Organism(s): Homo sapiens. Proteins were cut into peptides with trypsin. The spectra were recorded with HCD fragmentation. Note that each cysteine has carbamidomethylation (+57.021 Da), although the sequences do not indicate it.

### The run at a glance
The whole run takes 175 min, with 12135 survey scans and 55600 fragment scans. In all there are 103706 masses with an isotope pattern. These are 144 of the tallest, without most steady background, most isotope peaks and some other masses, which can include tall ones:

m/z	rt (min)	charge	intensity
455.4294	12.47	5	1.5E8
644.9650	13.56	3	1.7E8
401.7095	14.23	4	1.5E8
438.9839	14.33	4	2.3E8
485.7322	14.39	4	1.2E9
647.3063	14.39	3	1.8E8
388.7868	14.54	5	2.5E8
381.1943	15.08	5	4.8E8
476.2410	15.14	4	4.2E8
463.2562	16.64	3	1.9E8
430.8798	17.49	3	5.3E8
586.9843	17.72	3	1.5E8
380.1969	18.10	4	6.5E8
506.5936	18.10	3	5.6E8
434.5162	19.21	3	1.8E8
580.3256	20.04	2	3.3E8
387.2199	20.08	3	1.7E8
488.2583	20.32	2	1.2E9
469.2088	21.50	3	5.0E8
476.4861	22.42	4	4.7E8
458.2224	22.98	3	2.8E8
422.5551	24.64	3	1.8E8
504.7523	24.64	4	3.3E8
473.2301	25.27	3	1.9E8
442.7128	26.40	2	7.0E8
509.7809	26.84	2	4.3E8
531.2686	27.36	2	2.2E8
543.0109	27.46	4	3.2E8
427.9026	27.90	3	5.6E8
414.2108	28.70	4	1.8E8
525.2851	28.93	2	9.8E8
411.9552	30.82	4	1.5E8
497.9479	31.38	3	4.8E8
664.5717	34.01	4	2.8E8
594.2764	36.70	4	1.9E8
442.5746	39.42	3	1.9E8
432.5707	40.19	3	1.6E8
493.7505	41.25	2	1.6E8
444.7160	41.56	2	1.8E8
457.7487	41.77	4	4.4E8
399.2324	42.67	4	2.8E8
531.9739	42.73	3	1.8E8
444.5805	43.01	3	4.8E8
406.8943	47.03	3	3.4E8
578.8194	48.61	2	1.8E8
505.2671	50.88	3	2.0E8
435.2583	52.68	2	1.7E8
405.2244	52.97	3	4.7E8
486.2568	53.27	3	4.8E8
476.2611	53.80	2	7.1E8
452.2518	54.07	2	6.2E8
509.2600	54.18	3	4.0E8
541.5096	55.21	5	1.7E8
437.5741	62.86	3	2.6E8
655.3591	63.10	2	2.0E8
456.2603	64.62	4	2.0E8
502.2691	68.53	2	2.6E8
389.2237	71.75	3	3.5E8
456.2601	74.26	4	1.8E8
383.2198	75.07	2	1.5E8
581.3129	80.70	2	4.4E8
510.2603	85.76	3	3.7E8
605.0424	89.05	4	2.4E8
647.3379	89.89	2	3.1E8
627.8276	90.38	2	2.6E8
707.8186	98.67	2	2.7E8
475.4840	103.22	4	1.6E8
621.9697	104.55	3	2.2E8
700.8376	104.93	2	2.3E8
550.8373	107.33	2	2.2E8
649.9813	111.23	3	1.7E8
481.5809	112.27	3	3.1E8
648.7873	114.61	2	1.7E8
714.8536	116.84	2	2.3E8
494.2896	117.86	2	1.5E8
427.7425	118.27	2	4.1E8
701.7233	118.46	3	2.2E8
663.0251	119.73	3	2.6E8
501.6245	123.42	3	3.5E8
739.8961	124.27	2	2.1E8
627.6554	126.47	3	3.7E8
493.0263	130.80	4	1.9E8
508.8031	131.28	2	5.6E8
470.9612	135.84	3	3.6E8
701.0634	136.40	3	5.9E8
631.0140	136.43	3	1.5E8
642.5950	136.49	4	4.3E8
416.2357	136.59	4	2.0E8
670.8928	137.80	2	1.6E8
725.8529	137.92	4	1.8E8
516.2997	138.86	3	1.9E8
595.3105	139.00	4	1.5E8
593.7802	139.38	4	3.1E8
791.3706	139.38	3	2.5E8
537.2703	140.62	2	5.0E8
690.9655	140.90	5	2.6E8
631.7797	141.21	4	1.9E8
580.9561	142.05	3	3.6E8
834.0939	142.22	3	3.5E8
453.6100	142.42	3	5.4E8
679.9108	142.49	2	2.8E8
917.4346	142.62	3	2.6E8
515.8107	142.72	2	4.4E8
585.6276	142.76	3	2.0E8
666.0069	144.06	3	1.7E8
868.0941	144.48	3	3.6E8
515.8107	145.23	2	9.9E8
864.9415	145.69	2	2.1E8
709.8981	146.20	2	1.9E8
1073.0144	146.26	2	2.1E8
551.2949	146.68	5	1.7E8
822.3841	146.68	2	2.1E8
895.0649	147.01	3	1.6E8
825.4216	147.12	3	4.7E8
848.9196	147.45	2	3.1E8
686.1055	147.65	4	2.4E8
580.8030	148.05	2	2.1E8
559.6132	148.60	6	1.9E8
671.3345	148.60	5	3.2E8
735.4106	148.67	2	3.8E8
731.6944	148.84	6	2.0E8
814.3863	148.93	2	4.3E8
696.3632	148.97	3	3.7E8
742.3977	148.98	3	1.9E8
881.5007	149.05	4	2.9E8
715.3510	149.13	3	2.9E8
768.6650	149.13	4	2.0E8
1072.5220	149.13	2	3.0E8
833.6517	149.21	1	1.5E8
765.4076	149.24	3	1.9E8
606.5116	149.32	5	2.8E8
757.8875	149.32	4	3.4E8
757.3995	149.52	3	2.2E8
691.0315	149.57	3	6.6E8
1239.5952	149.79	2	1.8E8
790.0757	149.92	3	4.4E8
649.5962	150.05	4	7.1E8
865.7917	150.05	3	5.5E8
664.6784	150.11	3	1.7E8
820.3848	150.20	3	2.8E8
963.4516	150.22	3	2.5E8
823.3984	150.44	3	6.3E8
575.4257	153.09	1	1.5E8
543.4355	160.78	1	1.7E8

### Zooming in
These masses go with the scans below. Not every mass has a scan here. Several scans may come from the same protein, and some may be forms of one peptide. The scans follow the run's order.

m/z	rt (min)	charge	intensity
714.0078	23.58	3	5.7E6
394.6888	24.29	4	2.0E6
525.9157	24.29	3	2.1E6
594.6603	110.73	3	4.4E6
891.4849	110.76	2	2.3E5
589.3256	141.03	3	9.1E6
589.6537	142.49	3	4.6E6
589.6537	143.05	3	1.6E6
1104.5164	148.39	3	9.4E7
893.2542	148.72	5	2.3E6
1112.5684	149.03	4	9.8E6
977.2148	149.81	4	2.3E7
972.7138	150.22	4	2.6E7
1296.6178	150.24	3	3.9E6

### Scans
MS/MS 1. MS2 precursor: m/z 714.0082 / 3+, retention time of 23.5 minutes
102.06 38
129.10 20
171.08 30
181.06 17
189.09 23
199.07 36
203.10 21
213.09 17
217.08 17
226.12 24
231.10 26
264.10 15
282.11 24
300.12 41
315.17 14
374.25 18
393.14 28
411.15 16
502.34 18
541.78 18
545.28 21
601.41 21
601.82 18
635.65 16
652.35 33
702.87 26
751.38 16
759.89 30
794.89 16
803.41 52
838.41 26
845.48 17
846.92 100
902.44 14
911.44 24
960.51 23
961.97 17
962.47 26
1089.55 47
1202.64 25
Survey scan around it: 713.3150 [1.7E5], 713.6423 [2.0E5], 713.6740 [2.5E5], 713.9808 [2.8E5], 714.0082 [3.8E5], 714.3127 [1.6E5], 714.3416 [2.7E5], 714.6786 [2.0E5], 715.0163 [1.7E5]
Ranked matches:
1. ESTESSNTTIEDEDVKARK isolated at M+1 (very strong, 99%)
Peaks accounted for: 102.06 is a1 | 129.10 is y1-H2O | 189.09 is a2 | 199.07 is b2-H2O | 203.10 is internal-TT | 213.09 is internal-TE-H2O | 217.08 is b2 | 231.10 is internal-TE | 300.12 is b3-H2O | 374.25 is y3 | 502.34 is y4 | 545.28 is y9²⁺ | 601.41 is y5 | 601.82 is y10²⁺ | 652.35 is y11²⁺ | 702.87 is y12²⁺ | 751.38 is y13-NH3²⁺ | 759.89 is y13²⁺ | 794.89 is y14-NH3²⁺ | 803.41 is y14²⁺ | 838.41 is y15-NH3²⁺ | 845.48 is y7 | 846.92 is y15²⁺ | 902.44 is y16-H2O²⁺ | 911.44 is y16²⁺ | 960.51 is y8 | 961.97 is y17²⁺ | 962.47 is y17²⁺ 13C | 1089.55 is y9 | 1202.64 is y10

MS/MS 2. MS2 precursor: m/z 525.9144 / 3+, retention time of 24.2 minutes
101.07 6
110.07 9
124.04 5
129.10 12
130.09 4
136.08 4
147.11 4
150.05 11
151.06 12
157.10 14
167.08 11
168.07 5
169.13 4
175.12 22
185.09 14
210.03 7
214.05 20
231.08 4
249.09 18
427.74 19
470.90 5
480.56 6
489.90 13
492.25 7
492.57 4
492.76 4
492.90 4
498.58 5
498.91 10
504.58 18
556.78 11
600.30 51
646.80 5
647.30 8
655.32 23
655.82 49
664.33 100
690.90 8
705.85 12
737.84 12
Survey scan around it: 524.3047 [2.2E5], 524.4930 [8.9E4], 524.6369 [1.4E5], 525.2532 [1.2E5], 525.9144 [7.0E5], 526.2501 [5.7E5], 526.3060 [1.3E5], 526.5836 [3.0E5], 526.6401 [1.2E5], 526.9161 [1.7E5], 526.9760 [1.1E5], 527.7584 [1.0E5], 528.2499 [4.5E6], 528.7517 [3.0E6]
Ranked matches:
1. TM(ox)QSEETRVWHR (very strong, 99%)
Peaks accounted for: 101.07 is imm Q | 110.07 is imm H | 175.12 is y1 | 185.09 is b2-CH4SO | 231.08 is b2-H2O | 249.09 is b2 | 427.74 is y6²⁺ | 504.58 is prec-CH4SO³⁺ | 556.78 is y8²⁺ | 600.30 is y9²⁺ | 655.32 is y10-H2O²⁺ | 655.82 is y10-NH3²⁺ | 664.33 is y10²⁺ | 705.85 is y11-CH4SO²⁺ | 737.84 is y11²⁺

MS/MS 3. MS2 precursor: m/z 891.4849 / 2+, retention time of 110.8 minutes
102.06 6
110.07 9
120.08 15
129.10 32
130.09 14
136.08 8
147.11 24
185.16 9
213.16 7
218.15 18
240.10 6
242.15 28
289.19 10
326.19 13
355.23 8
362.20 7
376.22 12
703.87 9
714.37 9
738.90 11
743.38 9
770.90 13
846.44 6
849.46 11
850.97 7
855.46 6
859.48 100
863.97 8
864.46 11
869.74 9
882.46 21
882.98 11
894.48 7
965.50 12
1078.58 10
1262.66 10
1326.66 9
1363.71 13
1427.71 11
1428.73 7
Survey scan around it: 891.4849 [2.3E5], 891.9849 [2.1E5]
Ranked matches:
1. GAILTTM(ox)LATRNFSAAK (very strong, 99%)
Peaks accounted for: 120.08 is imm F | 129.10 is y1-H2O | 130.09 is y1-NH3 | 147.11 is y1 | 218.15 is y2 | 242.15 is b3 | 289.19 is y3 | 355.23 is b4 | 376.22 is y4 | 703.87 is b13²⁺ | 714.37 is y13²⁺ | 738.90 is y14-CH4SO²⁺ | 770.90 is y14²⁺ | 859.48 is prec-CH4SO²⁺ | 882.46 is prec-H2O²⁺ | 882.98 is prec-NH3²⁺ | 894.48 is y8 | 965.50 is y9 | 1078.58 is y10 | 1326.66 is y12 | 1427.71 is y13

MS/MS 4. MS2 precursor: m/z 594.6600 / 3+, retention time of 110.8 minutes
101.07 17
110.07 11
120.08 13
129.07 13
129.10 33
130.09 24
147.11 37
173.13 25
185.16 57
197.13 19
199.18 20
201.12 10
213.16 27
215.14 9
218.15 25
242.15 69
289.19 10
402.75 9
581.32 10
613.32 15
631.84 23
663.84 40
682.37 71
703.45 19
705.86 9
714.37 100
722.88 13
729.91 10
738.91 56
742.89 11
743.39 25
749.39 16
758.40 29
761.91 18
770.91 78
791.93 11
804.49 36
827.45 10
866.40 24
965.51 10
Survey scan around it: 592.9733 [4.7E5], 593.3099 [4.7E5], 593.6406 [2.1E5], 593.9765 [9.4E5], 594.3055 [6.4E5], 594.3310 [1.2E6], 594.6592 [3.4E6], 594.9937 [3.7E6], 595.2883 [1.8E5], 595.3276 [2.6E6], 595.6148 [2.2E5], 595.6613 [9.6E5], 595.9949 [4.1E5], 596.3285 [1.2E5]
The same neutral mass as scan 3, at another charge and at about the same time. The peaks in common include scan 3's b3, y1, y2, y3, y9, y13²⁺ and y14²⁺.
Ranked matches:
1. GAILTTM(ox)LATRNFSAAK (very strong, 99%)
Peaks accounted for: 101.07 is a2 | 120.08 is imm F | 129.07 is b2 | 129.10 is y1-H2O | 130.09 is y1-NH3 | 147.11 is y1 | 197.13 is internal-LT-H2O | 201.12 is y2-NH3 | 215.14 is internal-LT | 218.15 is y2 | 242.15 is b3 | 289.19 is y3 | 581.32 is y11-CH4SO²⁺ | 613.32 is y11²⁺ | 631.84 is y12-CH4SO²⁺ | 663.84 is y12²⁺ | 682.37 is y13-CH4SO²⁺ | 705.86 is y13-NH3²⁺ | 714.37 is y13²⁺ | 738.91 is y14-CH4SO²⁺ | 761.91 is y14-H2O²⁺ | 770.91 is y14²⁺ | 827.45 is y15²⁺ | 965.51 is y9

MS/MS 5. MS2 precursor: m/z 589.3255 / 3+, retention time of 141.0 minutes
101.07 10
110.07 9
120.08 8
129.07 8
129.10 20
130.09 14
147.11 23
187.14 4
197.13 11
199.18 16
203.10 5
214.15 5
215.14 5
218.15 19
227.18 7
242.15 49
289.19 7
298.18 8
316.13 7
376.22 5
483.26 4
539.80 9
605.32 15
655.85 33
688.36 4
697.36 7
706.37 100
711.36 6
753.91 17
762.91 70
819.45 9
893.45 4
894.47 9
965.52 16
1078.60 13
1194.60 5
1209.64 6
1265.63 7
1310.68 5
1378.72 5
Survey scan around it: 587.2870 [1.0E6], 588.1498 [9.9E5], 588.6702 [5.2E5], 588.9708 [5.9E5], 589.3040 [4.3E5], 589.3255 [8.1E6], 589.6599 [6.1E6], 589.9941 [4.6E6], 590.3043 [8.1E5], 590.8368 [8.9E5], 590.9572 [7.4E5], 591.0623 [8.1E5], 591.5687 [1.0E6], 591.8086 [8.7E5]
Compared with scan 3, the neutral mass is about 16.00 Da lighter. Shared peaks include scan 3's b3, y1, y2, y3, y4, y8, y9 and y10. Moved by the same mass, divided by the ion's charge: scan 3's y12 to 1310.68, y13²⁺ to 706.37, y14²⁺ to 762.91.
Ranked matches:
1. GAILTTMLATRNFSAAK (very strong, 99%)
Peaks accounted for: 101.07 is a2 | 120.08 is imm F | 129.07 is b2 | 129.10 is y1-H2O | 130.09 is y1-NH3 | 147.11 is y1 | 187.14 is internal-LT-CO | 197.13 is internal-LT-H2O | 199.18 is internal-IL-CO | 203.10 is internal-TT | 214.15 is a3 | 215.14 is internal-LT | 218.15 is y2 | 227.18 is internal-IL | 242.15 is b3 | 289.19 is y3 | 376.22 is y4 | 483.26 is y9²⁺ | 539.80 is y10²⁺ | 605.32 is y11²⁺ | 655.85 is y12²⁺ | 697.36 is y13-H2O²⁺ | 706.37 is y13²⁺ | 753.91 is y14-H2O²⁺ | 762.91 is y14²⁺ | 819.45 is y15²⁺ | 894.47 is y8 | 965.52 is y9 | 1078.60 is y10 | 1209.64 is y11 | 1310.68 is y12

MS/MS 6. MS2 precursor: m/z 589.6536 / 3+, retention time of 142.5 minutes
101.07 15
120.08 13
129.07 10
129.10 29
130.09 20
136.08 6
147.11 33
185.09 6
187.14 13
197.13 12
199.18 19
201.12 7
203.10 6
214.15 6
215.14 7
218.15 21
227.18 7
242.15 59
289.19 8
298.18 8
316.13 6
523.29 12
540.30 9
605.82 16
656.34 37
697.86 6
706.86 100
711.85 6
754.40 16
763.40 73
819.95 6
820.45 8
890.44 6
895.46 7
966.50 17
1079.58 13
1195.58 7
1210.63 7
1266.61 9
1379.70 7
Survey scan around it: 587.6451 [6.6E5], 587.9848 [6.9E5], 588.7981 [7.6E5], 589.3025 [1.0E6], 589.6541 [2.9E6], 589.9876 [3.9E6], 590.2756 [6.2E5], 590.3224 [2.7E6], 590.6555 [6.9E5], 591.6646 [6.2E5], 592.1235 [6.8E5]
Compared with scan 5, the neutral mass is about 0.98 Da heavier. Recurring here: scan 5's b2, b3, y1, y2 and y3. Shifted by that mass, divided by the ion's charge: that scan's y8 to 895.46, y9 to 966.50, y10 to 1079.58, y10²⁺ to 540.30, y11 to 1210.63.
Ranked matches:
1. GAILTTMLATRN(deam)FSAAK (very strong, 98%)
Peaks accounted for: 101.07 is a2 | 120.08 is imm F | 129.07 is b2 | 129.10 is y1-H2O | 130.09 is y1-NH3 | 147.11 is y1 | 185.09 is internal-TT-H2O | 187.14 is internal-LT-CO | 197.13 is internal-LT-H2O | 199.18 is internal-IL-CO | 201.12 is y2-NH3 | 203.10 is internal-TT | 214.15 is a3 | 215.14 is internal-LT | 218.15 is y2 | 227.18 is internal-IL | 242.15 is b3 | 289.19 is y3 | 523.29 is y5 | 540.30 is y10²⁺ | 605.82 is y11²⁺ | 656.34 is y12²⁺ | 697.86 is y13-H2O²⁺ | 706.86 is y13²⁺ | 754.40 is y14-H2O²⁺ | 763.40 is y14²⁺ | 819.95 is y15²⁺ | 820.45 is y15²⁺ 13C | 895.46 is y8 | 966.50 is y9 | 1079.58 is y10 | 1210.63 is y11

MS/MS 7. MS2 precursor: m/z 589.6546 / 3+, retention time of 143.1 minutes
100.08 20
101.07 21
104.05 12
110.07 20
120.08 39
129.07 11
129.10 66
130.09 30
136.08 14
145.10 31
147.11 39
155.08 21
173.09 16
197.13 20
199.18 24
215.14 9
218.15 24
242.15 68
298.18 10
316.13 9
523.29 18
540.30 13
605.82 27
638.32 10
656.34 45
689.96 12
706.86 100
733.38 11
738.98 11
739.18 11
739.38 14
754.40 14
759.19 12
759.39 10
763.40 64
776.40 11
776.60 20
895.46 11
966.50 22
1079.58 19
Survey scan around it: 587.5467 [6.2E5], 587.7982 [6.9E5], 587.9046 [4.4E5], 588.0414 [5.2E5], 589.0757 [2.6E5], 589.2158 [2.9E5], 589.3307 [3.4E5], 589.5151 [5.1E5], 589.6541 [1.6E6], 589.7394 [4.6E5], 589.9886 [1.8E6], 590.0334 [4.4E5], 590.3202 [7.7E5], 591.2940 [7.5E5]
Same precursor as scan 6. Recurring here: that scan's y8, y9, y10, y10²⁺, y11²⁺, y12²⁺, y13²⁺ and y14²⁺.
Ranked matches:
1. GAILTTMLATRN(deam)FSAAK (very strong, 98%)
Peaks accounted for: 101.07 is a2 | 104.05 is imm M | 120.08 is imm F | 129.07 is b2 | 129.10 is y1-H2O | 130.09 is y1-NH3 | 145.10 is y3²⁺ | 147.11 is y1 | 155.08 is internal-AT-H2O | 173.09 is internal-AT | 197.13 is internal-LT-H2O | 215.14 is internal-LT | 218.15 is y2 | 242.15 is b3 | 523.29 is y5 | 540.30 is y10²⁺ | 605.82 is y11²⁺ | 638.32 is y6 | 656.34 is y12²⁺ | 706.86 is y13²⁺ | 754.40 is y14-H2O²⁺ | 763.40 is y14²⁺ | 895.46 is y8 | 966.50 is y9 | 1079.58 is y10

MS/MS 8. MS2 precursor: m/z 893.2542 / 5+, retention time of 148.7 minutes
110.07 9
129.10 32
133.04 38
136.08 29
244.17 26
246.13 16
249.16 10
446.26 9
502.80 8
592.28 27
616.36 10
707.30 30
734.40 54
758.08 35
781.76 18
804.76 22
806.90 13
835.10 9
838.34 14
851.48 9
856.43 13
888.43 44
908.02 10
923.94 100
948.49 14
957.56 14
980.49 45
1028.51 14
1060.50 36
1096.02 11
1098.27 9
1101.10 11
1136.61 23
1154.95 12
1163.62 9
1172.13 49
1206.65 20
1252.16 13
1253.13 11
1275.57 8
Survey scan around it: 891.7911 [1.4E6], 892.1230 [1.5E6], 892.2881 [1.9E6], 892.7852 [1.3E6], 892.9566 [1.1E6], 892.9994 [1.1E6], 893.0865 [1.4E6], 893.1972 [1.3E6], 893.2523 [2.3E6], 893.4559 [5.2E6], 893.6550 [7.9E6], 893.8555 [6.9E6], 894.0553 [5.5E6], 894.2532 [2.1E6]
Ranked matches:
1. SNKPIHTIILNPHVHLVGDDAACIAYIRLTQYMDGSGM(ox)PK (strong, 90%)
Peaks accounted for: 110.07 is imm H | 129.10 is y1-H2O | 133.04 is imm C(cam) | 136.08 is imm Y | 244.17 is y2 | 446.26 is b8²⁺ | 502.80 is b9²⁺ | 592.28 is y6 | 616.36 is b11²⁺ | 707.30 is y7 | 734.40 is b20³⁺ | 758.08 is b21³⁺ | 781.76 is b22³⁺ | 806.90 is y14²⁺ | 835.10 is b23³⁺ | 838.34 is y8 | 851.48 is b15²⁺ | 856.43 is y15-CH4SO²⁺ | 888.43 is y15²⁺ | 908.02 is b16²⁺ | 923.94 is y16²⁺ | 948.49 is y17-CH4SO²⁺ | 957.56 is b17²⁺ | 980.49 is y17²⁺ | 1028.51 is y18-CH4SO²⁺ | 1060.50 is y18²⁺ | 1096.02 is y19²⁺ | 1101.10 is b20²⁺ | 1136.61 is b21²⁺ | 1163.62 is b22-NH3²⁺ | 1172.13 is b22²⁺ | 1252.16 is b23²⁺

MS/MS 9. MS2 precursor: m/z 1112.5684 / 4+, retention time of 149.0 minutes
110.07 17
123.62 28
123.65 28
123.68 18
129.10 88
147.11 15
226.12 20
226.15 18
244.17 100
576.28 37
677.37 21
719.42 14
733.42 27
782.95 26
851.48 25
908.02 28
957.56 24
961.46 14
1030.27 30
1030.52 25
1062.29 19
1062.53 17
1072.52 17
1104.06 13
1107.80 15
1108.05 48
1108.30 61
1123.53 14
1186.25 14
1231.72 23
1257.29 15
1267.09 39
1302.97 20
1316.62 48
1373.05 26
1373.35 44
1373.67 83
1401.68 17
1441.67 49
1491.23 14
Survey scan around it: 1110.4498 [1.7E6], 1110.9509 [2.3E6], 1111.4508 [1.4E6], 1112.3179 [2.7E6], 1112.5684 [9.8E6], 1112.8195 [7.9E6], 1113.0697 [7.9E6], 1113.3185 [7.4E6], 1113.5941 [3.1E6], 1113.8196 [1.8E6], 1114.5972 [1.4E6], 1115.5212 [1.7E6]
Ranked matches:
1. SNKPIHTIILNPHVHLVGDDAACIAYIRLTQYMDGSGMPK isolated at M+1 (strong, 90%)
Peaks accounted for: 110.07 is imm H | 129.10 is y1-H2O | 147.11 is y1 | 226.15 is y2-H2O | 244.17 is y2 | 576.28 is y6 | 677.37 is b6 | 733.42 is b13²⁺ | 782.95 is b14²⁺ | 851.48 is b15²⁺ | 908.02 is b16²⁺ | 957.56 is b17²⁺ | 961.46 is y26³⁺ | 1072.52 is y29³⁺ | 1107.80 is prec-H2O⁴⁺ | 1108.05 is prec-NH3⁴⁺ | 1108.30 is prec-NH3⁴⁺ 13C | 1123.53 is y20²⁺ | 1231.72 is b11 | 1257.29 is y34³⁺ | 1267.09 is y23²⁺ | 1302.97 is y35³⁺ | 1316.62 is y24²⁺ | 1373.05 is y37³⁺ | 1401.68 is b38³⁺ | 1441.67 is y26²⁺ | 1491.23 is y27²⁺

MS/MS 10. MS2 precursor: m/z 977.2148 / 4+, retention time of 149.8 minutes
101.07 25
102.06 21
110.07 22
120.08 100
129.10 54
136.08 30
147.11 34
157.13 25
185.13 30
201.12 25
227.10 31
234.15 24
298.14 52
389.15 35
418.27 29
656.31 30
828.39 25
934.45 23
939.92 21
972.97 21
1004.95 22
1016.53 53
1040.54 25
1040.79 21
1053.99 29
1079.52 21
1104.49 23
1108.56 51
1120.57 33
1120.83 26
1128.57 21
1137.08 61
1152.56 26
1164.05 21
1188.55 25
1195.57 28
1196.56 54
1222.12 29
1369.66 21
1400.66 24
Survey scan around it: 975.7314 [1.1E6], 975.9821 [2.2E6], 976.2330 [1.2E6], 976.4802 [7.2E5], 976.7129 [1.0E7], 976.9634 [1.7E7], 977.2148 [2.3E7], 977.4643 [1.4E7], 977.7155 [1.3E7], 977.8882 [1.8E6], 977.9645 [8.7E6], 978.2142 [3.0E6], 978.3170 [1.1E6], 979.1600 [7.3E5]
Ranked matches:
1. ICDPGLTAFEPEALGNLVEGM(ox)DFHRFYFENALSK isolated at M+2 (weak, 40%)
2. ICDPGLTAFEPEALGNLVEGM(ox)DFHRFYFEN(deam)ALSK isolated at M+1 (very weak, 15%)
Deamidation and a 13C precursor both add about 1 Da.
Fragments explained for the leading candidate: 102.06 is imm E | 110.07 is imm H | 120.08 is imm F | 129.10 is y1-H2O | 136.08 is imm Y | 147.11 is y1 | 201.12 is y4-NH3²⁺ | 234.15 is y2 | 298.14 is internal-PEA | 389.15 is b3 | 418.27 is y4 | 656.31 is b6 | 828.39 is b8 | 1104.49 is b10 | 1195.57 is y20²⁺ | 1400.66 is y24²⁺

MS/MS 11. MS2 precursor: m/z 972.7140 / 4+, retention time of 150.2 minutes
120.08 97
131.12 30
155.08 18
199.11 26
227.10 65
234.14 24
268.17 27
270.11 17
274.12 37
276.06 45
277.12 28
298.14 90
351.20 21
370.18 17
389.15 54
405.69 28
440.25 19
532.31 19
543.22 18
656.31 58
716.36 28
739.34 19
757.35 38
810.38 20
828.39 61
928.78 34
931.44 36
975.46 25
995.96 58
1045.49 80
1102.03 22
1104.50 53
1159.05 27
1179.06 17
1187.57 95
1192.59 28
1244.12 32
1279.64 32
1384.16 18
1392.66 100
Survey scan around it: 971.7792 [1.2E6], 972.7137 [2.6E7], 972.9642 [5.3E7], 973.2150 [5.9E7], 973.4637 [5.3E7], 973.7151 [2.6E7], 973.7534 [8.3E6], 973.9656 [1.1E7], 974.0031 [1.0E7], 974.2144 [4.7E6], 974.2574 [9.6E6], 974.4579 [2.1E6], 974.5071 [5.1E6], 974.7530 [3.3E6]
Ranked matches:
1. ICDPGLTAFEPEALGNLVEGMDFHRFYFENALSK (very strong, 99%)
Peaks accounted for: 120.08 is imm F | 155.08 is internal-PG | 199.11 is internal-EP-CO | 227.10 is internal-EP | 234.14 is y2 | 268.17 is internal-PGL | 270.11 is internal-DPG | 274.12 is b2 | 276.06 is internal-CD | 277.12 is internal-FE | 298.14 is internal-PEA | 389.15 is b3 | 440.25 is internal-PGLTA | 532.31 is y5 | 543.22 is b5 | 656.31 is b6 | 739.34 is b7-H2O | 757.35 is b7 | 810.38 is b8-H2O | 828.39 is b8 | 928.78 is y24³⁺ | 931.44 is y15²⁺ | 975.46 is b9 | 995.96 is y16²⁺ | 1045.49 is y17²⁺ | 1102.03 is y18²⁺ | 1104.50 is b10 | 1159.05 is y19²⁺ | 1179.06 is y20-NH3²⁺ | 1187.57 is y20²⁺ | 1244.12 is y21²⁺ | 1279.64 is y22²⁺ | 1384.16 is y24-NH3²⁺

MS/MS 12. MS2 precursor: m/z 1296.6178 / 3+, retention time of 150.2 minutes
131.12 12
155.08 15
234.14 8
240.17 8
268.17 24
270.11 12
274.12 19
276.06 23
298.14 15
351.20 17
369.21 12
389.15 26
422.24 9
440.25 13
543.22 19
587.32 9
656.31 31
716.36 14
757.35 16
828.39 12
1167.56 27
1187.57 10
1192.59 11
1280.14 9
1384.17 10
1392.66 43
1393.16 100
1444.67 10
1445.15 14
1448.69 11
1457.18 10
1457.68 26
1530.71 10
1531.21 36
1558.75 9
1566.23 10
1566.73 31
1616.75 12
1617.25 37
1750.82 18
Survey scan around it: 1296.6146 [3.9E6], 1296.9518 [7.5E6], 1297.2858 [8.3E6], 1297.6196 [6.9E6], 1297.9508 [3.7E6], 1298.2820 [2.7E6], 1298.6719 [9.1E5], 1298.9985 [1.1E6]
Same neutral mass as scan 11, in a different charge state and at about the same time. Shared peaks include that scan's b2, b3, b5, b6, b7, b8, y2 and y20²⁺.
Ranked matches:
1. ICDPGLTAFEPEALGNLVEGMDFHRFYFENALSK (strong, 90%)
Peaks accounted for: 234.14 is y2 | 268.17 is internal-PGL | 270.11 is internal-DPG | 274.12 is b2 | 298.14 is internal-PEA | 369.21 is internal-PGLT | 389.15 is b3 | 440.25 is internal-PGLTA | 543.22 is b5 | 587.32 is internal-PGLTAF | 656.31 is b6 | 757.35 is b7 | 828.39 is b8 | 1187.57 is y20²⁺ | 1384.17 is y24-NH3²⁺ | 1392.66 is y24²⁺ | 1393.16 is y24²⁺ 13C | 1448.69 is y25-NH3²⁺ | 1457.18 is y25²⁺ | 1457.68 is y25²⁺ 13C | 1530.71 is y26²⁺ | 1531.21 is y26²⁺ 13C | 1616.75 is y28²⁺ | 1617.25 is y28²⁺ 13C

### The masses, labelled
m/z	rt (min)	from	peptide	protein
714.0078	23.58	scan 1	ESTESSNTTIEDEDVKARK isolated at M+1	CAMK2D
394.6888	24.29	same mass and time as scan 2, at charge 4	TM(ox)QSEETRVWHR	CAMK2D
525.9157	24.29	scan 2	TM(ox)QSEETRVWHR	CAMK2D
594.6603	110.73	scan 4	GAILTTM(ox)LATRNFSAAK	CAMK2D (or a close relative)
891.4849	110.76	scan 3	GAILTTM(ox)LATRNFSAAK	CAMK2D (or a close relative)
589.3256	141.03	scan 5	GAILTTMLATRNFSAAK	CAMK2D (or a close relative)
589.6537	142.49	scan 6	GAILTTMLATRN(deam)FSAAK	CAMK2D (or a close relative)
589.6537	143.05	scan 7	GAILTTMLATRN(deam)FSAAK	CAMK2D (or a close relative)
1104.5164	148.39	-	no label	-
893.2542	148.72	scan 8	SNKPIHTIILNPHVHLVGDDAACIAYIRLTQYMDGSGM(ox)PK	CAMK2D
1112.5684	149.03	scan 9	SNKPIHTIILNPHVHLVGDDAACIAYIRLTQYMDGSGMPK isolated at M+1	CAMK2D
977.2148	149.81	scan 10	ICDPGLTAFEPEALGNLVEGM(ox)DFHRFYFENALSK isolated at M+2 (only a guess)	CAMK2D, if the peptide is right
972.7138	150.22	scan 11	ICDPGLTAFEPEALGNLVEGMDFHRFYFENALSK	CAMK2D
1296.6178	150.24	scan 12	ICDPGLTAFEPEALGNLVEGMDFHRFYFENALSK	CAMK2D

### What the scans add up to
- Scans 1, 2, 3, 4, 5, 6, 7, 8, 9, 11 and 12: 5 peptides of Calcium/calmodulin-dependent protein kinase type II subunit delta (CAMK2D, Q13557). These scans cover residues 302-318, 329-347 and 372-457 of its 499 residues. 1 of the peptides could also come from a close relative. Scan 10 may belong here too.